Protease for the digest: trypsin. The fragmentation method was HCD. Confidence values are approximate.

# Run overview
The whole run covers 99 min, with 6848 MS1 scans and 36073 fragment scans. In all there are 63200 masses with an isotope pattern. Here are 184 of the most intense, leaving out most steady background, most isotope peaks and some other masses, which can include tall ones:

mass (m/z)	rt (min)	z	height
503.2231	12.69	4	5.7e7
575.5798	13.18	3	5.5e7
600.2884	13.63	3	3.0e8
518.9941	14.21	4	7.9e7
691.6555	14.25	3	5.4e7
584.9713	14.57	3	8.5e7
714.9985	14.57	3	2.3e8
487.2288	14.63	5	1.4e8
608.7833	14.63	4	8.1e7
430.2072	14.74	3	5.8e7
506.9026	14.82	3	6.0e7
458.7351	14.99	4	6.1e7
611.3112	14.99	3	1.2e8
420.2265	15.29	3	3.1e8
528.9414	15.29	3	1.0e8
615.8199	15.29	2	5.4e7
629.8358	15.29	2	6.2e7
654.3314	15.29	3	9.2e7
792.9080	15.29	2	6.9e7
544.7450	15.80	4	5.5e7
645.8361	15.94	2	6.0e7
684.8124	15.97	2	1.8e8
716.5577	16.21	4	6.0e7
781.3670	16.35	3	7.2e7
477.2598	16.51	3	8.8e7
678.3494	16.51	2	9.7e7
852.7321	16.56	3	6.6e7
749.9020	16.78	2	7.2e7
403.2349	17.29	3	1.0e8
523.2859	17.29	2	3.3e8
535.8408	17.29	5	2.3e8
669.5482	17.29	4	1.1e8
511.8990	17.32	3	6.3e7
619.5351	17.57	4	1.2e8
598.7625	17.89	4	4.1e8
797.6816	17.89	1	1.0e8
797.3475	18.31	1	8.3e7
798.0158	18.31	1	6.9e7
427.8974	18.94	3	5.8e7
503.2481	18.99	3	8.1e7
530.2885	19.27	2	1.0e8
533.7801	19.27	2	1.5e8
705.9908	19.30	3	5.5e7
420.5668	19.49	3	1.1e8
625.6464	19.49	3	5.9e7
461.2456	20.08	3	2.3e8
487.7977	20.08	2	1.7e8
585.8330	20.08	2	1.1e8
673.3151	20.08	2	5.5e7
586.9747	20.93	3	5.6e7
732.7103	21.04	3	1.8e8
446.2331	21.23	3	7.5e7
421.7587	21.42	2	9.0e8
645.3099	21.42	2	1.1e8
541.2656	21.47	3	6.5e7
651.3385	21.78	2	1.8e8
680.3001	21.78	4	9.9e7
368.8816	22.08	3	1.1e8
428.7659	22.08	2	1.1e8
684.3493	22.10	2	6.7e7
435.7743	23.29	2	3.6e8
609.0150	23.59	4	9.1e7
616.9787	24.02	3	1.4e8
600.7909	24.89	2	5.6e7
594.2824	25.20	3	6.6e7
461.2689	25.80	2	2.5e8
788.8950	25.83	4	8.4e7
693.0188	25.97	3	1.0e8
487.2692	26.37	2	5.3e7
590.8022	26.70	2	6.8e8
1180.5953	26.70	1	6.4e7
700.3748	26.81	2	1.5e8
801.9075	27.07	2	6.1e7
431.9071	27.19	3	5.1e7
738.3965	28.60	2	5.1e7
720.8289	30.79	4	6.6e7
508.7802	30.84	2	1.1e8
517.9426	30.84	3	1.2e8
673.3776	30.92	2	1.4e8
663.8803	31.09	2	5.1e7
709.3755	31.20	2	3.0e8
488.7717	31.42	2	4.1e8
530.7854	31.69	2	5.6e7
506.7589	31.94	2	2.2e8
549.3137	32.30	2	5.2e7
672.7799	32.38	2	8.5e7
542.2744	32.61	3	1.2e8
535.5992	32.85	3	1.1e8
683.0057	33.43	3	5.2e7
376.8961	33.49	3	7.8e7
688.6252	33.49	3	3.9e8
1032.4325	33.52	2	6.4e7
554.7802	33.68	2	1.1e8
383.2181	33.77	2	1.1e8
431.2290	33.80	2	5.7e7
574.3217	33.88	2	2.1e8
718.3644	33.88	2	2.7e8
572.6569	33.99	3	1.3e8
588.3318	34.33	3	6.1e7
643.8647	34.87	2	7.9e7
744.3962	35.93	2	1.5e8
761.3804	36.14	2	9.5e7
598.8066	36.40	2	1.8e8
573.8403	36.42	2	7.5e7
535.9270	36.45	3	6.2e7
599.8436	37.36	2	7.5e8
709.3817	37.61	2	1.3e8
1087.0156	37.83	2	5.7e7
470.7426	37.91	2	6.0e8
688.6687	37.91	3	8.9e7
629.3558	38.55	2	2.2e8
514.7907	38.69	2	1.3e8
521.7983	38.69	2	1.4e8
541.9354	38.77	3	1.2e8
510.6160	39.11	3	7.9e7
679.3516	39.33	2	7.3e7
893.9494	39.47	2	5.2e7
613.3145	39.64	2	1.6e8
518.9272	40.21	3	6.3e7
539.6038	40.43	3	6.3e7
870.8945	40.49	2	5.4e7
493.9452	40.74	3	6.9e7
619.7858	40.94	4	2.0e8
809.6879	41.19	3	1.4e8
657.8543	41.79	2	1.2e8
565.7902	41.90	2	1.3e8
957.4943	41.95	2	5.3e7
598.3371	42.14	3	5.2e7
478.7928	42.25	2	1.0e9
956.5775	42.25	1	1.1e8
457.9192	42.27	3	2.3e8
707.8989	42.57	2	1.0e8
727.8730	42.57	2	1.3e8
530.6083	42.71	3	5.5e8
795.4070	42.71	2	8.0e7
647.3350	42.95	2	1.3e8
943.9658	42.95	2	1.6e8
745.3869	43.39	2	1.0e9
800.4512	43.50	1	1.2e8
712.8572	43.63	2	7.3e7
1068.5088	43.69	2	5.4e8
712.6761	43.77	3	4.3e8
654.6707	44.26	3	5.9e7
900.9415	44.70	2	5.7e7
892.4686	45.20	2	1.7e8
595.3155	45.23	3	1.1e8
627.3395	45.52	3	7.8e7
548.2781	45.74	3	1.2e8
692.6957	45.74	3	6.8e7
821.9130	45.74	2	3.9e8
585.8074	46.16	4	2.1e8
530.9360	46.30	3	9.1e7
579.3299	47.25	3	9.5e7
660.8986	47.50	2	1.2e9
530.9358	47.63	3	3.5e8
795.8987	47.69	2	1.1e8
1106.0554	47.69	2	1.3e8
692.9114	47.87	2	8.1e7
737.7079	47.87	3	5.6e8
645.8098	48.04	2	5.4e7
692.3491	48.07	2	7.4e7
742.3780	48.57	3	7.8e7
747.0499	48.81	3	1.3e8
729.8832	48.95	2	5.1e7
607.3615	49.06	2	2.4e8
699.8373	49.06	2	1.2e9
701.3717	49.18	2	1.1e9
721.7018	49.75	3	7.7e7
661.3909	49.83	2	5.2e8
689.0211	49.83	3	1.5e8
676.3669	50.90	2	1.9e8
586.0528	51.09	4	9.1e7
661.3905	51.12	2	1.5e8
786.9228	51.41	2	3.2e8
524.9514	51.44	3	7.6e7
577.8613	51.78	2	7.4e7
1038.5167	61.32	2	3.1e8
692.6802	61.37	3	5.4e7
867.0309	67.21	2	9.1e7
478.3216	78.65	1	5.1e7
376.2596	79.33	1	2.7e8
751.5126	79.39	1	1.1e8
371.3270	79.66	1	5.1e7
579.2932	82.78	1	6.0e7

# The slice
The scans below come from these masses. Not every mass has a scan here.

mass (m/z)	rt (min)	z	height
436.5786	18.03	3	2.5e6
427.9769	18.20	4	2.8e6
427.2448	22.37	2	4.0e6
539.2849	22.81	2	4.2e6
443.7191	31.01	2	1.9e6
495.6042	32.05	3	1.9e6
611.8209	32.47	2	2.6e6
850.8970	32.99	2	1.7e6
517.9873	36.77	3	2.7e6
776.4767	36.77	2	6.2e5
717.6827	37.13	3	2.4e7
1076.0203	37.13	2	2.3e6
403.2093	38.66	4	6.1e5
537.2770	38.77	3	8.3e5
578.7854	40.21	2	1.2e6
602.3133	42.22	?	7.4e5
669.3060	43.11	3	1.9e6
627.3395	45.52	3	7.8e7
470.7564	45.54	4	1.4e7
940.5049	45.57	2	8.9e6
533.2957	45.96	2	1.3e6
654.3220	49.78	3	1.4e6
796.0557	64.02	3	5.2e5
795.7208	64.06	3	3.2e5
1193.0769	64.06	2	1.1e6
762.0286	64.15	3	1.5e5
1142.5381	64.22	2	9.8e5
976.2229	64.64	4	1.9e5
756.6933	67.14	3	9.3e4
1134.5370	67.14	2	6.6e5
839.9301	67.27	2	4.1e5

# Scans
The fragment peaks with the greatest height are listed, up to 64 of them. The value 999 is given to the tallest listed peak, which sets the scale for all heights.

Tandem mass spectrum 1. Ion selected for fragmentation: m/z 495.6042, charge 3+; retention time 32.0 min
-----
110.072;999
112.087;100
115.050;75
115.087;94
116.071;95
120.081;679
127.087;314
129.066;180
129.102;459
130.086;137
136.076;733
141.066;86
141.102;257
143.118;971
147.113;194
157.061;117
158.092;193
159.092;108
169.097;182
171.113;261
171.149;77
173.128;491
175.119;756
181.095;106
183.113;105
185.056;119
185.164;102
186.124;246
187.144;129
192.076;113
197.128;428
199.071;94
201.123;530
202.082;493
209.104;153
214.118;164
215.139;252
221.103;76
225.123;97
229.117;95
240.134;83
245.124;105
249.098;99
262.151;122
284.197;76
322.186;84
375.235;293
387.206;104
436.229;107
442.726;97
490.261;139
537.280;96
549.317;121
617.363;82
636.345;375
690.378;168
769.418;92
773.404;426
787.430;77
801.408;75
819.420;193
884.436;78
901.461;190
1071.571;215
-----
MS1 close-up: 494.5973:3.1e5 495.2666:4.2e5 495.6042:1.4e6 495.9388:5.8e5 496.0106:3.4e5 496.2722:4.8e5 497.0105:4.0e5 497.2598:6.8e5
Potential peptides: {"ISNVGLQHSLNFR": "almost certain, 99%"}
Annotated peaks:
m/z 175.119: y1
m/z 322.186: y2
m/z 436.229: y3
m/z 549.317: y4
m/z 636.345: y5
m/z 773.404: y6
m/z 387.206: y6^2
m/z 901.461: y7
m/z 1071.571: y9
m/z 201.123: b2
m/z 158.092: y1-NH3
m/z 884.436: y7-NH3
m/z 442.726: y7-NH3^2
m/z 183.113: b2-H2O
m/z 173.128: a2
m/z 110.072: Imm-H
m/z 112.087: Imm-R-NH3
m/z 120.081: Imm-F

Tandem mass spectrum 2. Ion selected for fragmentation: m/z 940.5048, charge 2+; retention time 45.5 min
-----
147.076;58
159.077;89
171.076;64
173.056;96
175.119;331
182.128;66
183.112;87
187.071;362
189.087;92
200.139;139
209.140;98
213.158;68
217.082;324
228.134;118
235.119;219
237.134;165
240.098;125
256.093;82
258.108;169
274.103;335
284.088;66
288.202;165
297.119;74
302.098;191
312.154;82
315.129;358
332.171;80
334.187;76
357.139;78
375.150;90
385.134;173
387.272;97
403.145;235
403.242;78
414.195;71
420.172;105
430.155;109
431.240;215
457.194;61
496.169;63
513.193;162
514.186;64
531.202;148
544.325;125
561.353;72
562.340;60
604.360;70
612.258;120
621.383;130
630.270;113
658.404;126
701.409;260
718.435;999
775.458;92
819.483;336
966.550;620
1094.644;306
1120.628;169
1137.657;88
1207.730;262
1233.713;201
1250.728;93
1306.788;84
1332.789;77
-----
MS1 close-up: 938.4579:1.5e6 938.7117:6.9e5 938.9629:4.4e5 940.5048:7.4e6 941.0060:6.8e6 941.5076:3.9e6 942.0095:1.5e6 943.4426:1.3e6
Potential peptides: {"TDGEQVLK(+43.01)FTPPHVIR": "highly likely, 90%"}
Annotated peaks:
m/z 175.119: y1
m/z 288.202: y2
m/z 387.272: y3
m/z 621.383: y5
m/z 718.435: y6
m/z 819.483: y7
m/z 966.550: y8
m/z 1137.657: y9
m/z 1250.728: y10
m/z 217.082: b2
m/z 274.103: b3
m/z 403.145: b4
m/z 531.202: b5
m/z 630.270: b6
m/z 604.360: y5-NH3
m/z 701.409: y6-NH3
m/z 1120.628: y9-NH3
m/z 1233.713: y10-NH3
m/z 256.093: b3-H2O
m/z 385.134: b4-H2O
m/z 513.193: b5-H2O
m/z 612.258: b6-H2O
m/z 189.087: a2
m/z 375.150: a4
m/z 159.077: int GE-CO
m/z 173.056: int DG
m/z 187.071: int GE
m/z 200.139: int QV-CO
m/z 209.140: int HV-CO
m/z 213.158: int VL
m/z 228.134: int QV
m/z 235.119: int PH
m/z 237.134: int HV
m/z 240.098: int EQ-H2O
m/z 258.108: int EQ
m/z 284.088: int DGE-H2O
m/z 297.119: int GEQ-H2O
m/z 302.098: int DGE
m/z 315.129: int GEQ
m/z 332.171: int PPH
m/z 334.187: int PHV
m/z 414.195: int GEQV
m/z 430.155: int DGEQ
m/z 431.240: int PPHV
m/z 544.325: int PPHVI

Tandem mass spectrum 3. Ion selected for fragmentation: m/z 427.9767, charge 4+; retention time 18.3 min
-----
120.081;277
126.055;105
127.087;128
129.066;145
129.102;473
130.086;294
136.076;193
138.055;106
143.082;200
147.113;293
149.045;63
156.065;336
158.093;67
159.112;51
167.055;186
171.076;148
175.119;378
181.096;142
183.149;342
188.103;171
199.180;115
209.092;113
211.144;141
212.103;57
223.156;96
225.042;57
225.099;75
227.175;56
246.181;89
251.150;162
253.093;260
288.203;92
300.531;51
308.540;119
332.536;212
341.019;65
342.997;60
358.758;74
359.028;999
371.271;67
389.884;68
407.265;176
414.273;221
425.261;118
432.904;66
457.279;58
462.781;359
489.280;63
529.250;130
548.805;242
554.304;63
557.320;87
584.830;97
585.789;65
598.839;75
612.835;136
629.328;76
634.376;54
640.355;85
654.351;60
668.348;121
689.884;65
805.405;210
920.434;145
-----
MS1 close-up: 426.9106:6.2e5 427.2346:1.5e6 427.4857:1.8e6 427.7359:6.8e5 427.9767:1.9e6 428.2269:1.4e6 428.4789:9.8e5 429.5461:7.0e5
Potential peptides: {"NTPILLHDHNEHLR": "almost certain, 99%"}
Annotated peaks:
m/z 175.119: y1
m/z 288.203: y2
m/z 425.261: y3
m/z 554.304: y4
m/z 668.348: y5
m/z 805.405: y6
m/z 920.434: y7
m/z 529.250: y8^2
m/z 585.789: y9^2
m/z 158.093: y1-NH3
m/z 188.103: a2

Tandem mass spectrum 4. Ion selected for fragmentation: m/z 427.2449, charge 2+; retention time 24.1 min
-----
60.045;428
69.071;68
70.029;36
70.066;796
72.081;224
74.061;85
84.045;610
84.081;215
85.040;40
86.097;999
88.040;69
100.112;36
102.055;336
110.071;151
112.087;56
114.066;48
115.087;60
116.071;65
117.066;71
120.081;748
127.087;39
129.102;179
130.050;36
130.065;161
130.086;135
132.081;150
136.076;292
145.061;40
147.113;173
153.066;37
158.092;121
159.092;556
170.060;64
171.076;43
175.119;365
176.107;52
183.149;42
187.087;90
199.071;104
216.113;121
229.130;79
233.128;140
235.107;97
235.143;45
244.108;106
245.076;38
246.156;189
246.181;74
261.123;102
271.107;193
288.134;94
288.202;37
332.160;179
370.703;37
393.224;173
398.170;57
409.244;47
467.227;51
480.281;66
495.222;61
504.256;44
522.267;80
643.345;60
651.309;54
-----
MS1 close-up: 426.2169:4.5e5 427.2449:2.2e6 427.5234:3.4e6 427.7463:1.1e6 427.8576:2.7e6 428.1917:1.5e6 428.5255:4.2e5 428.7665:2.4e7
Potential peptides: {"IPYAYVK": "almost certain, 99%"}
Annotated peaks:
m/z 147.113: y1
m/z 246.181: y2
m/z 409.244: y3
m/z 480.281: y4
m/z 643.345: y5
m/z 370.703: y6^2
m/z 129.102: y1-H2O
m/z 130.086: y1-NH3
m/z 183.149: a2
m/z 332.160: int PYA
m/z 398.170: int YAY
m/z 495.222: int PYAY
m/z 70.066: Imm-P
m/z 72.081: Imm-V
m/z 84.081: Imm-K-NH3
m/z 86.097: Imm-L/I
m/z 136.076: Imm-Y

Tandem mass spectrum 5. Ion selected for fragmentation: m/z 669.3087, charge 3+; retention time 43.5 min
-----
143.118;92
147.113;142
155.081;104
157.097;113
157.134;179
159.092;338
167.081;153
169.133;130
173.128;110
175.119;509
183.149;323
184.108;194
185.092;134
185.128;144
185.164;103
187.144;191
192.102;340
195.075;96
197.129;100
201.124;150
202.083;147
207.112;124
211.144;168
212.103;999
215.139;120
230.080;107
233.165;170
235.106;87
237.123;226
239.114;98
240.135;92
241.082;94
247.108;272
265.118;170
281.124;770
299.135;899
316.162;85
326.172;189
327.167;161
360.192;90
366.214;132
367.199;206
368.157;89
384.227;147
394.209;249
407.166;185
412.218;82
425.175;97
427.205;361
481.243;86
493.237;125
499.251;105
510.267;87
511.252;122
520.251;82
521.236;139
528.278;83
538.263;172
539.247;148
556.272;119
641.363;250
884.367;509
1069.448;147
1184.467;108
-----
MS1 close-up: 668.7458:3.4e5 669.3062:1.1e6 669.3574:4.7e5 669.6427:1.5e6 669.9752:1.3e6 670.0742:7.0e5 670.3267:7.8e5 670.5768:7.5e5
Potential peptides: {"YTIFSPLDGQPC(+71.04)ADHDR": "less likely, 35%", "other": "more likely than not, 65%"}
Annotated peaks:
m/z 175.119: y1
m/z 427.205: y3
m/z 884.367: y7
m/z 1069.448: y9
m/z 1184.467: y10
m/z 265.118: b2
m/z 247.108: b2-H2O
m/z 360.192: b3-H2O
m/z 237.123: a2

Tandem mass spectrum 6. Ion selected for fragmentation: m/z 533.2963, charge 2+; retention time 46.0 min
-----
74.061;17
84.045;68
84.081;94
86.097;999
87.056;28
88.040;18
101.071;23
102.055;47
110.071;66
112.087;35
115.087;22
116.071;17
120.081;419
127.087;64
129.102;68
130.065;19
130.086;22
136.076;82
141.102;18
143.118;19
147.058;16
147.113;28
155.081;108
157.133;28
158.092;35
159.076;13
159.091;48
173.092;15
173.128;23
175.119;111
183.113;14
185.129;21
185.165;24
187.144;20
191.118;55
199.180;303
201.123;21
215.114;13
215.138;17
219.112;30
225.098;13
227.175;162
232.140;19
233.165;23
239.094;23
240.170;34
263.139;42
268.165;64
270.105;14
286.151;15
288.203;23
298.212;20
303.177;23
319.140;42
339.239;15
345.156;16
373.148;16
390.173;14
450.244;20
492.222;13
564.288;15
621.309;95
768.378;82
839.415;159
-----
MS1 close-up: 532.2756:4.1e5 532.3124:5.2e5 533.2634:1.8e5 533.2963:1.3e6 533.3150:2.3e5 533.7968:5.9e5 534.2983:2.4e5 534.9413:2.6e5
Potential peptides: {"LLAFGNFAGR": "almost certain, 99%"}
Annotated peaks:
m/z 175.119: y1
m/z 232.140: y2
m/z 303.177: y3
m/z 450.244: y4
m/z 564.288: y5
m/z 621.309: y6
m/z 768.378: y7
m/z 839.415: y8
m/z 227.175: b2
m/z 298.212: b3
m/z 158.092: y1-NH3
m/z 215.114: y2-NH3
m/z 286.151: y3-NH3
m/z 199.180: a2
m/z 157.133: int LA-CO
m/z 185.129: int LA
m/z 191.118: int AF-CO
m/z 219.112: int AF
m/z 319.140: int FGN
m/z 86.097: Imm-L/I
m/z 87.056: Imm-N
m/z 112.087: Imm-R-NH3
m/z 120.081: Imm-F

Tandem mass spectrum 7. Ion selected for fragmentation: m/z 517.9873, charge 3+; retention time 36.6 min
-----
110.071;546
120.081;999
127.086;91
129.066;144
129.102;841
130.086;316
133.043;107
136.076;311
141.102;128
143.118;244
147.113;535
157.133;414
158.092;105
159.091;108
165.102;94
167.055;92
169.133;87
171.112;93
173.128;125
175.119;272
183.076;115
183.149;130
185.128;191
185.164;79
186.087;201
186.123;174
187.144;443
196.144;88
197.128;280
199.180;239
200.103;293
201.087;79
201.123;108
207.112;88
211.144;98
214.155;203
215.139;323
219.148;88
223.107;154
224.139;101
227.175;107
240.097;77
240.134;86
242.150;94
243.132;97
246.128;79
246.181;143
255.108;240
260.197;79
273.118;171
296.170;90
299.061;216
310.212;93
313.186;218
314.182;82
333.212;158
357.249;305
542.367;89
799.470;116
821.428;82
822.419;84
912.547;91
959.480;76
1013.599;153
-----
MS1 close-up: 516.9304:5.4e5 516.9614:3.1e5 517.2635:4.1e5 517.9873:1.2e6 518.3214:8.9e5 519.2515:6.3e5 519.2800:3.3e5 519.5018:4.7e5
Potential peptides: {"LAQLITLEQGKPLK": "almost certain, 99%"}
Annotated peaks:
m/z 147.113: y1
m/z 260.197: y2
m/z 357.249: y3
m/z 542.367: y5
m/z 799.470: y7
m/z 912.547: y8
m/z 1013.599: y9
m/z 185.128: b2
m/z 313.186: b3
m/z 129.102: y1-H2O
m/z 130.086: y1-NH3
m/z 157.133: a2
m/z 314.182: int QGK

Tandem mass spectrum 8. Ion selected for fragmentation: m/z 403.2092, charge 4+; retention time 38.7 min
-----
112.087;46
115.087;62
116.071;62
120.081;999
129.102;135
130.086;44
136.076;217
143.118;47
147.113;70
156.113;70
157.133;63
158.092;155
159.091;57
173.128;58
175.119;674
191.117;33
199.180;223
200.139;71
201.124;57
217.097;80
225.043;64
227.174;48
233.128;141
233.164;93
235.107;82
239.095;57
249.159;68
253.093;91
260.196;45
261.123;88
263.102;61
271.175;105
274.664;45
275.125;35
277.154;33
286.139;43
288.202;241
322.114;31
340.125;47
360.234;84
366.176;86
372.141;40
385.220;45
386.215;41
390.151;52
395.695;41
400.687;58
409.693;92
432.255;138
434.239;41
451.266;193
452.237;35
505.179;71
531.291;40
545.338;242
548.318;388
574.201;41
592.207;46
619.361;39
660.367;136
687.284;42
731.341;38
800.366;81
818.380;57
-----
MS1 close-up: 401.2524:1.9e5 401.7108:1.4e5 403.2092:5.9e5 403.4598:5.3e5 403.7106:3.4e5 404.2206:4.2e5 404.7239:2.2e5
Potential peptides: {"LLDHHDSIMPYLR": "highly likely, 95%"}
Annotated peaks:
m/z 175.119: y1
m/z 288.202: y2
m/z 451.266: y3
m/z 548.318: y4
m/z 274.664: y4^2
m/z 227.174: b2
m/z 731.341: b6
m/z 366.176: b6^2
m/z 818.380: b7
m/z 409.693: b7^2
m/z 158.092: y1-NH3
m/z 271.175: y2-NH3
m/z 434.239: y3-NH3
m/z 531.291: y4-NH3
m/z 800.366: b7-H2O
m/z 400.687: b7-H2O^2
m/z 199.180: a2
m/z 173.128: int SI-CO
m/z 201.124: int SI
m/z 233.128: int PY-CO
m/z 249.159: int YL-CO
m/z 253.093: int DH
m/z 261.123: int PY
m/z 275.125: int HH
m/z 277.154: int YL
m/z 322.114: int HDS-H2O
m/z 340.125: int HDS
m/z 390.151: int DHH
m/z 505.179: int DHHD
m/z 112.087: Imm-R-NH3
m/z 136.076: Imm-Y

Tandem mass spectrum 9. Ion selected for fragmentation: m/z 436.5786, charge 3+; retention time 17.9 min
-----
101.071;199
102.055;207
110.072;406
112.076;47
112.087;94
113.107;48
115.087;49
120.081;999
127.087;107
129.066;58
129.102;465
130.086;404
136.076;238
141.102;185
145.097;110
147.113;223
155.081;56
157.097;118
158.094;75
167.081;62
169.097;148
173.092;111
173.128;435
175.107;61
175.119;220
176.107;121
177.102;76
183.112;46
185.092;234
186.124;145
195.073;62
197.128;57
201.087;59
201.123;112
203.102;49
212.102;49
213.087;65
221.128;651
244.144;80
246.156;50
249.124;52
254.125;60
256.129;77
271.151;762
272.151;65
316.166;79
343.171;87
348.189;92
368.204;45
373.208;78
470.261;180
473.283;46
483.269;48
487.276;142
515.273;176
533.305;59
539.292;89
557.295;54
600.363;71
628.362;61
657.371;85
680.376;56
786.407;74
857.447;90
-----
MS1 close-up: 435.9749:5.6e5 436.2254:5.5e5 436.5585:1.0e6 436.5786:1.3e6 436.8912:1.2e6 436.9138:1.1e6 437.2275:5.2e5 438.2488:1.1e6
Potential peptides: {"RNPFLFK(+57.02)SNK": "highly likely, 90%"}
Annotated peaks:
m/z 147.113: y1
m/z 348.189: y3
m/z 533.305: y4
m/z 680.376: y5
m/z 271.151: b2
m/z 368.204: b3
m/z 515.273: b4
m/z 628.362: b5
m/z 129.102: y1-H2O
m/z 130.086: y1-NH3
m/z 254.125: b2-NH3
m/z 487.276: a4
m/z 600.363: a5
m/z 112.087: Imm-R-NH3
m/z 120.081: Imm-F

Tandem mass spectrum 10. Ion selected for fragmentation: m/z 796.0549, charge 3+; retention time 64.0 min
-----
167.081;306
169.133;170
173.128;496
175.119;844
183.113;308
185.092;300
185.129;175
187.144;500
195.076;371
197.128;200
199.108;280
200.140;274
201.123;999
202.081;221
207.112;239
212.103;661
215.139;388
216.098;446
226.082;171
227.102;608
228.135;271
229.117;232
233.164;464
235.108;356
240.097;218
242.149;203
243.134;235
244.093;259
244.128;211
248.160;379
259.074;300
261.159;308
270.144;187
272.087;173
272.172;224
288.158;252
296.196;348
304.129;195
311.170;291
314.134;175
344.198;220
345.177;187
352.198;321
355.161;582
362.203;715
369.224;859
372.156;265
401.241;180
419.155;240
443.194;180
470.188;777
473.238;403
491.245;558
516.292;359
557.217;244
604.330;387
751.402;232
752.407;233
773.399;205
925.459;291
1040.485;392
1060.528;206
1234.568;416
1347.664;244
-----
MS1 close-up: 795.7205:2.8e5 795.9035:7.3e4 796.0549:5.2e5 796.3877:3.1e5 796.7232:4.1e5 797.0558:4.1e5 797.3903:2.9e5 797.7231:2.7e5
Potential peptides: {"ISISPEQDFTNIDSSFIENTK via the M+1 peak": "highly likely, 90%"}
Annotated peaks:
m/z 248.160: y2
m/z 362.203: y3
m/z 491.245: y4
m/z 604.330: y5
m/z 751.402: y6
m/z 925.459: y8
m/z 1040.485: y9
m/z 201.123: b2
m/z 401.241: b4
m/z 345.177: y3-NH3
m/z 473.238: y4-H2O
m/z 183.113: b2-H2O
m/z 296.196: b3-H2O
m/z 173.128: a2
m/z 270.144: int SIS-H2O
m/z 288.158: int SIS
m/z 314.134: int SPE
m/z 355.161: int PEQ
m/z 470.188: int PEQD
m/z 752.407: y6 M+1

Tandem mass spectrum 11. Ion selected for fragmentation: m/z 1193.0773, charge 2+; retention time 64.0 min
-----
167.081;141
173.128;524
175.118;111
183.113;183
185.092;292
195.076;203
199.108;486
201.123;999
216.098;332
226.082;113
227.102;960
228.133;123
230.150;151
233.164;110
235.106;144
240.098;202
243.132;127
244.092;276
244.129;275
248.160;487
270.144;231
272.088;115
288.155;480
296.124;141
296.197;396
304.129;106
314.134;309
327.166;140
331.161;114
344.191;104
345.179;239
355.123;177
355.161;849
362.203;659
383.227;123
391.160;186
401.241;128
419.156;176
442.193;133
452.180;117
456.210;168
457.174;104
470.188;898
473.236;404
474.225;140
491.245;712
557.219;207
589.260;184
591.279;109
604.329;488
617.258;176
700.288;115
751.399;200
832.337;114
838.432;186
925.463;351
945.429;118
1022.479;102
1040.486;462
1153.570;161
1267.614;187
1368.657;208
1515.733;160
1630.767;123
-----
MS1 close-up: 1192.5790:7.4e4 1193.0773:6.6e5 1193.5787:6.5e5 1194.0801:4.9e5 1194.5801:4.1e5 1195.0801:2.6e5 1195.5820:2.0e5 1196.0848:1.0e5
Potential peptides: {"ISISPEQDFTNIDSSFIENTK": "almost certain, 99%"}
Annotated peaks:
m/z 248.160: y2
m/z 362.203: y3
m/z 491.245: y4
m/z 604.329: y5
m/z 751.399: y6
m/z 838.432: y7
m/z 925.463: y8
m/z 1040.486: y9
m/z 1153.570: y10
m/z 1267.614: y11
m/z 1368.657: y12
m/z 1515.733: y13
m/z 1630.767: y14
m/z 201.123: b2
m/z 401.241: b4
m/z 230.150: y2-H2O
m/z 344.191: y3-H2O
m/z 345.179: y3-NH3
m/z 473.236: y4-H2O
m/z 1022.479: y9-H2O
m/z 183.113: b2-H2O
m/z 296.197: b3-H2O
m/z 383.227: b4-H2O
m/z 173.128: a2
m/z 167.081: int SP-H2O
m/z 185.092: int SP
m/z 199.108: int PE-CO
m/z 216.098: int TN
m/z 227.102: int PE
m/z 228.133: int NI
m/z 235.106: int SF
m/z 243.132: int IE
m/z 244.092: int QD
m/z 270.144: int SIS-H2O
m/z 288.155: int SIS
m/z 296.124: int SPE-H2O
m/z 314.134: int SPE
m/z 355.161: int PEQ
m/z 391.160: int QDF
m/z 442.193: int SPEQ
m/z 470.188: int PEQD
m/z 617.258: int PEQDF

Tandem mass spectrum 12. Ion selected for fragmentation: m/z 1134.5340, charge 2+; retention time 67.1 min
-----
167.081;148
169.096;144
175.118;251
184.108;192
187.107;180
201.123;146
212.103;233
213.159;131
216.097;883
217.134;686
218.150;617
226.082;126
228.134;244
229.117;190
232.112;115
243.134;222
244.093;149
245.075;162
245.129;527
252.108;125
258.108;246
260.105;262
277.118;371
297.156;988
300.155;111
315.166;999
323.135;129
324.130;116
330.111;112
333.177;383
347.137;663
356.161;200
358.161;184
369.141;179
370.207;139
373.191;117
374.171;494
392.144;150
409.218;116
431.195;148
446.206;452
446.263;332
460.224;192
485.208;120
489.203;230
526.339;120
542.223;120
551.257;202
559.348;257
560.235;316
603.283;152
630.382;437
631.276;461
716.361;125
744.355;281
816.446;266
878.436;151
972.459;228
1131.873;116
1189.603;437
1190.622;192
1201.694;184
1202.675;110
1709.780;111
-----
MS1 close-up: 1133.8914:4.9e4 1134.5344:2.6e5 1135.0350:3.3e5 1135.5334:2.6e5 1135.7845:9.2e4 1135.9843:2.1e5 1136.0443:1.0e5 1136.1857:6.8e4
Potential peptides: {"VSQMIEDFEPFEGEALLDAK": "highly likely, 90%"}
Annotated peaks:
m/z 218.150: y2
m/z 333.177: y3
m/z 446.263: y4
m/z 559.348: y5
m/z 630.382: y6
m/z 816.446: y8
m/z 1189.603: y11
m/z 1709.780: y15
m/z 187.107: b2
m/z 315.166: b3
m/z 446.206: b4
m/z 201.123: y2-NH3
m/z 169.096: b2-H2O
m/z 297.156: b3-H2O
m/z 258.108: int GEA
m/z 300.155: int LDA
m/z 347.137: int SQM
m/z 356.161: int MIE-H2O
m/z 358.161: int IED
m/z 373.191: int QMI
m/z 374.171: int MIE
m/z 392.144: int EDF
m/z 431.195: int PFEG
m/z 460.224: int SQMI
m/z 489.203: int MIED
m/z 560.235: int PFEGE
m/z 631.276: int PFEGEA

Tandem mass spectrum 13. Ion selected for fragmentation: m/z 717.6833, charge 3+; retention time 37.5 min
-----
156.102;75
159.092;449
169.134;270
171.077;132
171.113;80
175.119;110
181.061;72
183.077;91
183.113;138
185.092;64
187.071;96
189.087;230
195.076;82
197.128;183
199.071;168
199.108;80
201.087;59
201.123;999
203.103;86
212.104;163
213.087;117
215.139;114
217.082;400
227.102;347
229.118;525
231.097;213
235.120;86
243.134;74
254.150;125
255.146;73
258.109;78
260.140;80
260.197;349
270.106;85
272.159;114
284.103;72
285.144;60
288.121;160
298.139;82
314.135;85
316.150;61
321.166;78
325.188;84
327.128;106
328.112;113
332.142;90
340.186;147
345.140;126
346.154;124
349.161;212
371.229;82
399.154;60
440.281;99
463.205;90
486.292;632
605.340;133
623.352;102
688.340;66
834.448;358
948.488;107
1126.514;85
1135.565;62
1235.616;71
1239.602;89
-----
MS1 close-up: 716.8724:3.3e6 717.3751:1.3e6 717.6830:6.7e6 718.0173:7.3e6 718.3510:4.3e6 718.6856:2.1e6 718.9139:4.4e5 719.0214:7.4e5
Potential peptides: {"VESEAGLTETWNPNHPELK": "highly likely, 90%"}
Annotated peaks:
m/z 260.197: y2
m/z 486.292: y4
m/z 623.352: y5
m/z 834.448: y7
m/z 948.488: y8
m/z 1235.616: y10
m/z 229.118: b2
m/z 316.150: b3
m/z 371.229: y3-H2O
m/z 605.340: y5-H2O
m/z 298.139: b3-H2O
m/z 201.123: a2
m/z 254.150: int GLT-H2O
m/z 258.109: int EAG
m/z 272.159: int GLT
m/z 288.121: int SEA
m/z 314.135: int TET-H2O
m/z 332.142: int TET
m/z 340.186: int PEL
m/z 345.140: int SEAG
m/z 349.161: int PNH
m/z 463.205: int NPNH
m/z 688.340: int PNHPEL
m/z 159.092: Imm-W

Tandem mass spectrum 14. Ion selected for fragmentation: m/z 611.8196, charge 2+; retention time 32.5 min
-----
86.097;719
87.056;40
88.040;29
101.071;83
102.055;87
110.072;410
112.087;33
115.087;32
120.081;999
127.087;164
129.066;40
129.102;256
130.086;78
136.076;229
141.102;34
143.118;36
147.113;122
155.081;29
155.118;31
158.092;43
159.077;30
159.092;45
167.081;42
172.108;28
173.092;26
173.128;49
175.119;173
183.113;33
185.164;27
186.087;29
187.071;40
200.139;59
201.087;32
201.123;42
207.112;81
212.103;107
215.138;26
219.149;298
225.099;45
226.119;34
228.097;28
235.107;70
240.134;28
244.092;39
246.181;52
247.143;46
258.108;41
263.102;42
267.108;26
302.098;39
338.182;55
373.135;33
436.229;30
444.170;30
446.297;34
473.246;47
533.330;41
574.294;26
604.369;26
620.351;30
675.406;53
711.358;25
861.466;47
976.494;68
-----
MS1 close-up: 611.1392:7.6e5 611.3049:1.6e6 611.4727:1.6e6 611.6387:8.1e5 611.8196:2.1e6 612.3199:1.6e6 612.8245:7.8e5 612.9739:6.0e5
Potential peptides: {"VFDGEAASSLVK": "almost certain, 99%"}
Annotated peaks:
m/z 147.113: y1
m/z 246.181: y2
m/z 446.297: y4
m/z 533.330: y5
m/z 604.369: y6
m/z 675.406: y7
m/z 861.466: y9
m/z 976.494: y10
m/z 247.143: b2
m/z 129.102: y1-H2O
m/z 130.086: y1-NH3
m/z 219.149: a2
m/z 159.077: int AS
m/z 173.092: int EA-CO
m/z 173.128: int SL-CO
m/z 183.113: int SL-H2O
m/z 187.071: int GE
m/z 201.087: int EA
m/z 201.123: int SL
m/z 235.107: int FD-CO
m/z 258.108: int GEA
m/z 263.102: int FD
m/z 302.098: int DGE
m/z 373.135: int DGEA
m/z 86.097: Imm-L/I
m/z 88.040: Imm-D
m/z 102.055: Imm-E
m/z 120.081: Imm-F

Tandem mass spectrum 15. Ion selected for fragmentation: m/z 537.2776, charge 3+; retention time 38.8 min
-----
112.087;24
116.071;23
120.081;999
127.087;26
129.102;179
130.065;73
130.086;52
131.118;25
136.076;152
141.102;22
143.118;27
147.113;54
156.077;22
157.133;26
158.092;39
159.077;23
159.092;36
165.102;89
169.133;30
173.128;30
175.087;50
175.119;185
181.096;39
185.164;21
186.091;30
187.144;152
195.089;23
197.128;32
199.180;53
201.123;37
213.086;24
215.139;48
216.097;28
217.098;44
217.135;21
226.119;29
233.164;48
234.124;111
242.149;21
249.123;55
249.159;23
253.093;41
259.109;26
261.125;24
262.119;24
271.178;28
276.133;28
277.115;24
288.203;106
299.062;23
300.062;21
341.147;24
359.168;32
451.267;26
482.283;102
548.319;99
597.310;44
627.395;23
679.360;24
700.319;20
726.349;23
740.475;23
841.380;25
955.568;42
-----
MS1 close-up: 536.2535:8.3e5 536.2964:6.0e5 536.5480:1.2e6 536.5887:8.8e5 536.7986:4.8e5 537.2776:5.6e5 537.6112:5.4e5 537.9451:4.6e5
Same neutral mass as scan 8, at another charge and at about the same time. Recurring here: scan 8's y1, y2, y3 and y4.
Potential peptides: {"LLDHHDSIMPYLR": "more likely than not, 75%", "other": "less likely, 25%"}
Annotated peaks:
m/z 175.119: y1
m/z 288.203: y2
m/z 451.267: y3
m/z 548.319: y4
m/z 679.360: y5
m/z 158.092: y1-NH3
m/z 271.178: y2-NH3
m/z 199.180: a2
m/z 112.087: Imm-R-NH3
m/z 136.076: Imm-Y

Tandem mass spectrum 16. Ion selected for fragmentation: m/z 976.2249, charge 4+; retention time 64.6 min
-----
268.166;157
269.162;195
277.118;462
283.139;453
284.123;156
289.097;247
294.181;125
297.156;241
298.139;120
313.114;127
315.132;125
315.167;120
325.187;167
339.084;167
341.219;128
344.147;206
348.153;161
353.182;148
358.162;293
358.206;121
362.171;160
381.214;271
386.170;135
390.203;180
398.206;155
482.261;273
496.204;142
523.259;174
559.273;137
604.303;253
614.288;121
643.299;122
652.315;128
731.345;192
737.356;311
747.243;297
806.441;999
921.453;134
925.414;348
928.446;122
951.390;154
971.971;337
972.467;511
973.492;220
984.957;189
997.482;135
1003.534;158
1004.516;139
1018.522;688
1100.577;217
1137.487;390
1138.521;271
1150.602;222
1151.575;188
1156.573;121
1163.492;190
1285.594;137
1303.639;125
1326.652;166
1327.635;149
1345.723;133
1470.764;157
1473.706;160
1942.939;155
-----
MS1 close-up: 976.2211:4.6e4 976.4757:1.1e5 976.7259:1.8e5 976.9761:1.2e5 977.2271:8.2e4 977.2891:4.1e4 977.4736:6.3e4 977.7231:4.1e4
Potential peptides: unidentified

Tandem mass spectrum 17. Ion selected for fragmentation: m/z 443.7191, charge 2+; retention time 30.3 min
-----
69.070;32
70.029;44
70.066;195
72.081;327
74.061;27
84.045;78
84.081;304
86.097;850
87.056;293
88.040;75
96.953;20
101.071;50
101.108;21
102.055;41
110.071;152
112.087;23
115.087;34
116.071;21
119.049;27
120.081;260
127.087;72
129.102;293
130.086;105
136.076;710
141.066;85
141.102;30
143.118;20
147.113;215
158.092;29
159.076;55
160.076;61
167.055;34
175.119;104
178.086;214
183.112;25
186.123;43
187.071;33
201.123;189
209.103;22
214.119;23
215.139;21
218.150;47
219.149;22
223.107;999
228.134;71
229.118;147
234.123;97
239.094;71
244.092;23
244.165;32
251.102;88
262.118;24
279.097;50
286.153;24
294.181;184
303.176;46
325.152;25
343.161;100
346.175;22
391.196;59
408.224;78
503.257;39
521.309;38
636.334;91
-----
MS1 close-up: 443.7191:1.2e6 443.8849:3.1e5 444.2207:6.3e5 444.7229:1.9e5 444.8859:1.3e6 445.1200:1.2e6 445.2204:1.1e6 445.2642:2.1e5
Potential peptides: {"SYDLNFK": "almost certain, 99%"}
Annotated peaks:
m/z 147.113: y1
m/z 294.181: y2
m/z 408.224: y3
m/z 521.309: y4
m/z 636.334: y5
m/z 251.102: b2
m/z 129.102: y1-H2O
m/z 130.086: y1-NH3
m/z 391.196: y3-NH3
m/z 223.107: a2
m/z 201.123: int DL-CO
m/z 228.134: int LN
m/z 229.118: int DL
m/z 234.123: int NF-CO
m/z 262.118: int NF
m/z 279.097: int YD
m/z 343.161: int DLN
m/z 84.081: Imm-K-NH3
m/z 86.097: Imm-L/I
m/z 87.056: Imm-N
m/z 88.040: Imm-D
m/z 101.108: Imm-K
m/z 120.081: Imm-F
m/z 136.076: Imm-Y

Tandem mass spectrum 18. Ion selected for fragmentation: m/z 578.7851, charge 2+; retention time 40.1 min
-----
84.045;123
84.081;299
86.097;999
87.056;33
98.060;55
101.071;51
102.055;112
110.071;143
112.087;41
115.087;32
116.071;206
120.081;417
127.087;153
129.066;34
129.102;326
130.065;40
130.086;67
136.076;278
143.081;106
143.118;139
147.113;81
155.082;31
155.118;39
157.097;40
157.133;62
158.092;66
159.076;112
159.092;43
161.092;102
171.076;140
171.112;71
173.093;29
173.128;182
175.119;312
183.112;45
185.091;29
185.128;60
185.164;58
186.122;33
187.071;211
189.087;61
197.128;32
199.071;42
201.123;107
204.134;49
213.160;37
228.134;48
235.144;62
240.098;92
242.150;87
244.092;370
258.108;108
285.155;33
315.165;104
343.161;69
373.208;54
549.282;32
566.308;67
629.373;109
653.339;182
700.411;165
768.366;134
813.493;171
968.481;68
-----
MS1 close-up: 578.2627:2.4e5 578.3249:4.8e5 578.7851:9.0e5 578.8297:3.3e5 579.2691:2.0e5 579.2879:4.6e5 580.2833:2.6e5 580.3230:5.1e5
Potential peptides: {"STSIDSPFFR": "almost certain, 99%"}
Annotated peaks:
m/z 175.119: y1
m/z 566.308: y4
m/z 653.339: y5
m/z 768.366: y6
m/z 968.481: y8
m/z 189.087: b2
m/z 158.092: y1-NH3
m/z 549.282: y4-NH3
m/z 171.076: b2-H2O
m/z 258.108: b3-H2O
m/z 161.092: a2
m/z 86.097: Imm-L/I
m/z 112.087: Imm-R-NH3
m/z 120.081: Imm-F
Probably co-isolated: DAGVIAGLNVAR (2+), giving b2 187.071, b3 244.092, b4 343.161, y6 629.373, y7 700.411, y8 813.493

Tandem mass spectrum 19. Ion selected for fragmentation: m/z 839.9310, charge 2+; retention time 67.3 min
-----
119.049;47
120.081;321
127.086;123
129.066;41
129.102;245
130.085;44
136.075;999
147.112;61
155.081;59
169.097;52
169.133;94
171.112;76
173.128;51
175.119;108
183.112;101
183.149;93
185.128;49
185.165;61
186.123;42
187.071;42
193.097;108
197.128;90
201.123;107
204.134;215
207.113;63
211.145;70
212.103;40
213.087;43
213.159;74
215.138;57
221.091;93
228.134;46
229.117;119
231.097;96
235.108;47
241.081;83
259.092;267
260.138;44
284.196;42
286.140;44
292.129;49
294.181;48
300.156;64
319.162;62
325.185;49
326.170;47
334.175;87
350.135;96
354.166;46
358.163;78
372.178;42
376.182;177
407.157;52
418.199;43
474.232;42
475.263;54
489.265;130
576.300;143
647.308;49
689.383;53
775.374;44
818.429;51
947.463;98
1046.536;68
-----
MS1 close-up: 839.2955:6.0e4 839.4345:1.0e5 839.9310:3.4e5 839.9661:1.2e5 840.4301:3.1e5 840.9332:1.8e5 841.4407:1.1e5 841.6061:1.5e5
Potential peptides: {"LGYADLVEELSLGDGK": "almost certain, 99%"}
Annotated peaks:
m/z 147.112: y1
m/z 204.134: y2
m/z 319.162: y3
m/z 376.182: y4
m/z 489.265: y5
m/z 576.300: y6
m/z 689.383: y7
m/z 818.429: y8
m/z 947.463: y9
m/z 474.232: y9^2
m/z 1046.536: y10
m/z 171.112: b2
m/z 334.175: b3
m/z 129.102: y1-H2O
m/z 130.085: y1-NH3
m/z 186.123: y2-H2O
m/z 286.140: int LGD
m/z 292.129: int GYA
m/z 300.156: int ADL
m/z 350.135: int YAD
m/z 354.166: int EEL-H2O
m/z 358.163: int VEE
m/z 372.178: int EEL
m/z 407.157: int GYAD
m/z 136.075: Imm-Y

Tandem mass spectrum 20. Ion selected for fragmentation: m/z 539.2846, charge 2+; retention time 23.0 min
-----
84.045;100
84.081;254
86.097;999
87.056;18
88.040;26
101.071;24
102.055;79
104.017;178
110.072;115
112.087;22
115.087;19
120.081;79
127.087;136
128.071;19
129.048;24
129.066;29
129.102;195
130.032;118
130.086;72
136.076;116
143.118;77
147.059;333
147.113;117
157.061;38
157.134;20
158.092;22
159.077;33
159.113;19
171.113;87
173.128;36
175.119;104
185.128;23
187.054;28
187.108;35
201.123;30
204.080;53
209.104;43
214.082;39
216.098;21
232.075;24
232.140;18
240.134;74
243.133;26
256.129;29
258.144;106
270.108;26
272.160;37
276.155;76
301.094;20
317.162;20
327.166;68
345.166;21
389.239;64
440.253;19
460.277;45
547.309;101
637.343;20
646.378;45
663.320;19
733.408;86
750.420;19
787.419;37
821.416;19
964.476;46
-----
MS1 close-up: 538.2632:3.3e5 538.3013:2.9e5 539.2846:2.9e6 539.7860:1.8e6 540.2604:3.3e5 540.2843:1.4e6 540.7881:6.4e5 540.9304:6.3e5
Potential peptides: {"LGC(+71.04)SVSALEK": "highly likely, 90%"}
Annotated peaks:
m/z 147.113: y1
m/z 276.155: y2
m/z 389.239: y3
m/z 460.277: y4
m/z 547.309: y5
m/z 646.378: y6
m/z 733.408: y7
m/z 964.476: y9
m/z 171.113: b2
m/z 129.102: y1-H2O
m/z 130.086: y1-NH3
m/z 258.144: y2-H2O
m/z 143.118: a2
m/z 317.162: a3
m/z 157.134: int AL-CO
m/z 159.077: int SA
m/z 159.113: int SV-CO
m/z 185.128: int AL
m/z 187.108: int SV
m/z 204.080: int GC(+71.04)-CO
m/z 232.075: int GC(+71.04)
m/z 243.133: int LE
m/z 272.160: int SAL
m/z 84.045: Imm-E-H2O
m/z 84.081: Imm-K-NH3
m/z 86.097: Imm-L/I
m/z 102.055: Imm-E

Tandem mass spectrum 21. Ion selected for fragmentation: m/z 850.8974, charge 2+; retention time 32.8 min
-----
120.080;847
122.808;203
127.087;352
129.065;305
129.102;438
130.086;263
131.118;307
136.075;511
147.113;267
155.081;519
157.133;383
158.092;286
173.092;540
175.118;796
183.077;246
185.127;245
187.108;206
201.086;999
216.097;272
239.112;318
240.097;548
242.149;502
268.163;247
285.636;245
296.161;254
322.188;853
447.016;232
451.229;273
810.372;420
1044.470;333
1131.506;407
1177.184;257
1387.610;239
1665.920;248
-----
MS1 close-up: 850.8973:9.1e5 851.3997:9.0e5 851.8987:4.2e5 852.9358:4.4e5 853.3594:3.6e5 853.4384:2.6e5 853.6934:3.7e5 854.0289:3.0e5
Potential peptides: {"EALQQSSFGQSSEFR": "almost certain, 99%"}
Annotated peaks:
m/z 175.118: y1
m/z 322.188: y2
m/z 451.229: y3
m/z 810.372: y7
m/z 1044.470: y9
m/z 1131.506: y10
m/z 1387.610: y12
m/z 201.086: b2
m/z 158.092: y1-NH3
m/z 183.077: b2-H2O
m/z 296.161: b3-H2O
m/z 173.092: a2
m/z 157.133: int AL-CO
m/z 185.127: int AL
m/z 216.097: int QS
m/z 242.149: int LQ
m/z 120.080: Imm-F

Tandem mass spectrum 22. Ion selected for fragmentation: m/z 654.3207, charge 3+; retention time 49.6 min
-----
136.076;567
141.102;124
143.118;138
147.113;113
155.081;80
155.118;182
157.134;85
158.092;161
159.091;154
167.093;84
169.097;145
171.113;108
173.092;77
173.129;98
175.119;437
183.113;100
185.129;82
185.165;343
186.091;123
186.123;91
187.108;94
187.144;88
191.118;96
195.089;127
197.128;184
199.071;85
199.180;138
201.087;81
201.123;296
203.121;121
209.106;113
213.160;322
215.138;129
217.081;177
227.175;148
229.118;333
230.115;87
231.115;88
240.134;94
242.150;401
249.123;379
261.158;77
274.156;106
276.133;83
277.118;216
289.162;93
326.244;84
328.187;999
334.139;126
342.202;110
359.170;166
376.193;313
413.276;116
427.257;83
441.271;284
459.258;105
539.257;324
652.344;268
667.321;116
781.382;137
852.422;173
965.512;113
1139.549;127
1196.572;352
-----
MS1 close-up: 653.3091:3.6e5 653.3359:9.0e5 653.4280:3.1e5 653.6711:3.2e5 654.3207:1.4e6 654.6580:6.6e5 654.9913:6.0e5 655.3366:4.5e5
Potential peptides: {"AGLVSEAHGC(+71.04)LAELYSGGR": "highly likely, 90%"}
Annotated peaks:
m/z 175.119: y1
m/z 289.162: y3
m/z 376.193: y4
m/z 539.257: y5
m/z 652.344: y6
m/z 781.382: y7
m/z 852.422: y8
m/z 965.512: y9
m/z 1139.549: y10
m/z 1196.572: y11
m/z 667.321: y12^2
m/z 242.150: b3
m/z 158.092: y1-NH3
m/z 359.170: y4-NH3
m/z 427.257: int LAEL
m/z 136.076: Imm-Y

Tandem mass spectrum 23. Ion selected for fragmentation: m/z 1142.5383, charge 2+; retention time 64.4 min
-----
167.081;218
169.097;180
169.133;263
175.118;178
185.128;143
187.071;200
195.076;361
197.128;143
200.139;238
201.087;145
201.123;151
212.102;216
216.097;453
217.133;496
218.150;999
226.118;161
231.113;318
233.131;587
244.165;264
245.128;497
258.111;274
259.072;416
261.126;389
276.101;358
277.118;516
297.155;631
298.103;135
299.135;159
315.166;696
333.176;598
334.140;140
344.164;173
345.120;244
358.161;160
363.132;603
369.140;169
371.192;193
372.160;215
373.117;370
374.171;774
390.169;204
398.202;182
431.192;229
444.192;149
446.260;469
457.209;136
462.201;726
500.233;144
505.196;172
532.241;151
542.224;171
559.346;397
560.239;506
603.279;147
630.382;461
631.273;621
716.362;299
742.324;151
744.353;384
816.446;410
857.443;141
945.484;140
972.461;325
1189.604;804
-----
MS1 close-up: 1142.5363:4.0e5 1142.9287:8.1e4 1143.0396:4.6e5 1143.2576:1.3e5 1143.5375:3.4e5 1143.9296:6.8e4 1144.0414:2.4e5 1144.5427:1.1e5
Compared with scan 12, the neutral mass is about 16.01 Da heavier. Shared peaks include scan 12's b3, y2, y3, y4, y5, y6, y8 and y11.
Potential peptides: {"VSQM(+15.99)IEDFEPFEGEALLDAK": "almost certain, 99%"}
Annotated peaks:
m/z 218.150: y2
m/z 333.176: y3
m/z 446.260: y4
m/z 559.346: y5
m/z 630.382: y6
m/z 816.446: y8
m/z 945.484: y9
m/z 1189.604: y11
m/z 315.166: b3
m/z 462.201: b4
m/z 200.139: y2-H2O
m/z 201.123: y2-NH3
m/z 169.097: b2-H2O
m/z 297.155: b3-H2O
m/z 398.202: b4-CH4SO
m/z 444.192: b4-H2O
m/z 258.111: int GEA
m/z 334.140: int FEG
m/z 345.120: int SQM(+15.99)-H2O
m/z 358.161: int IED
m/z 363.132: int SQM(+15.99)
m/z 371.192: int GEAL
m/z 372.160: int M(+15.99)IE-H2O
m/z 374.171: int FEP
m/z 390.169: int M(+15.99)IE
m/z 431.192: int PFEG
m/z 505.196: int M(+15.99)IED
m/z 631.273: int PFEGEA

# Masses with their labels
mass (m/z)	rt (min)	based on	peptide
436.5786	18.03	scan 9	RNPFLFK(+57.02)SNK
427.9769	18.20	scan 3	NTPILLHDHNEHLR
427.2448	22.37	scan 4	IPYAYVK
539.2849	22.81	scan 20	LGC(+71.04)SVSALEK
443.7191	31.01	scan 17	SYDLNFK
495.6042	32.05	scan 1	ISNVGLQHSLNFR
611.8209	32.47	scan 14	VFDGEAASSLVK
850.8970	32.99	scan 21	EALQQSSFGQSSEFR
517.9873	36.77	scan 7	LAQLITLEQGKPLK
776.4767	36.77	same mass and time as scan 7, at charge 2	LAQLITLEQGKPLK
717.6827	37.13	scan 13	VESEAGLTETWNPNHPELK
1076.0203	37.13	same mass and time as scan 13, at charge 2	VESEAGLTETWNPNHPELK
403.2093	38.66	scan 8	LLDHHDSIMPYLR
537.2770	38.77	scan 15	LLDHHDSIMPYLR (uncertain)
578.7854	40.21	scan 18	STSIDSPFFR
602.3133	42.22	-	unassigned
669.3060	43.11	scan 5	YTIFSPLDGQPC(+71.04)ADHDR (only a guess)
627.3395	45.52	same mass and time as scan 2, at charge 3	TDGEQVLK(+43.01)FTPPHVIR
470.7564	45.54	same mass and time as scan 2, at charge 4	TDGEQVLK(+43.01)FTPPHVIR
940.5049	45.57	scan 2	TDGEQVLK(+43.01)FTPPHVIR
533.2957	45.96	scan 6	LLAFGNFAGR
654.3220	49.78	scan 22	AGLVSEAHGC(+71.04)LAELYSGGR
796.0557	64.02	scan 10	ISISPEQDFTNIDSSFIENTK via the M+1 peak
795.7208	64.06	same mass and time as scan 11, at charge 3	ISISPEQDFTNIDSSFIENTK
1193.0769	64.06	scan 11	ISISPEQDFTNIDSSFIENTK
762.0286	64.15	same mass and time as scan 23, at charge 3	VSQM(+15.99)IEDFEPFEGEALLDAK
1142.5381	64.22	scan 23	VSQM(+15.99)IEDFEPFEGEALLDAK
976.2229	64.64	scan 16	unassigned
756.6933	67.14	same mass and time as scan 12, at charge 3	VSQMIEDFEPFEGEALLDAK
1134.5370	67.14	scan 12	VSQMIEDFEPFEGEALLDAK
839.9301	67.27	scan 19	LGYADLVEELSLGDGK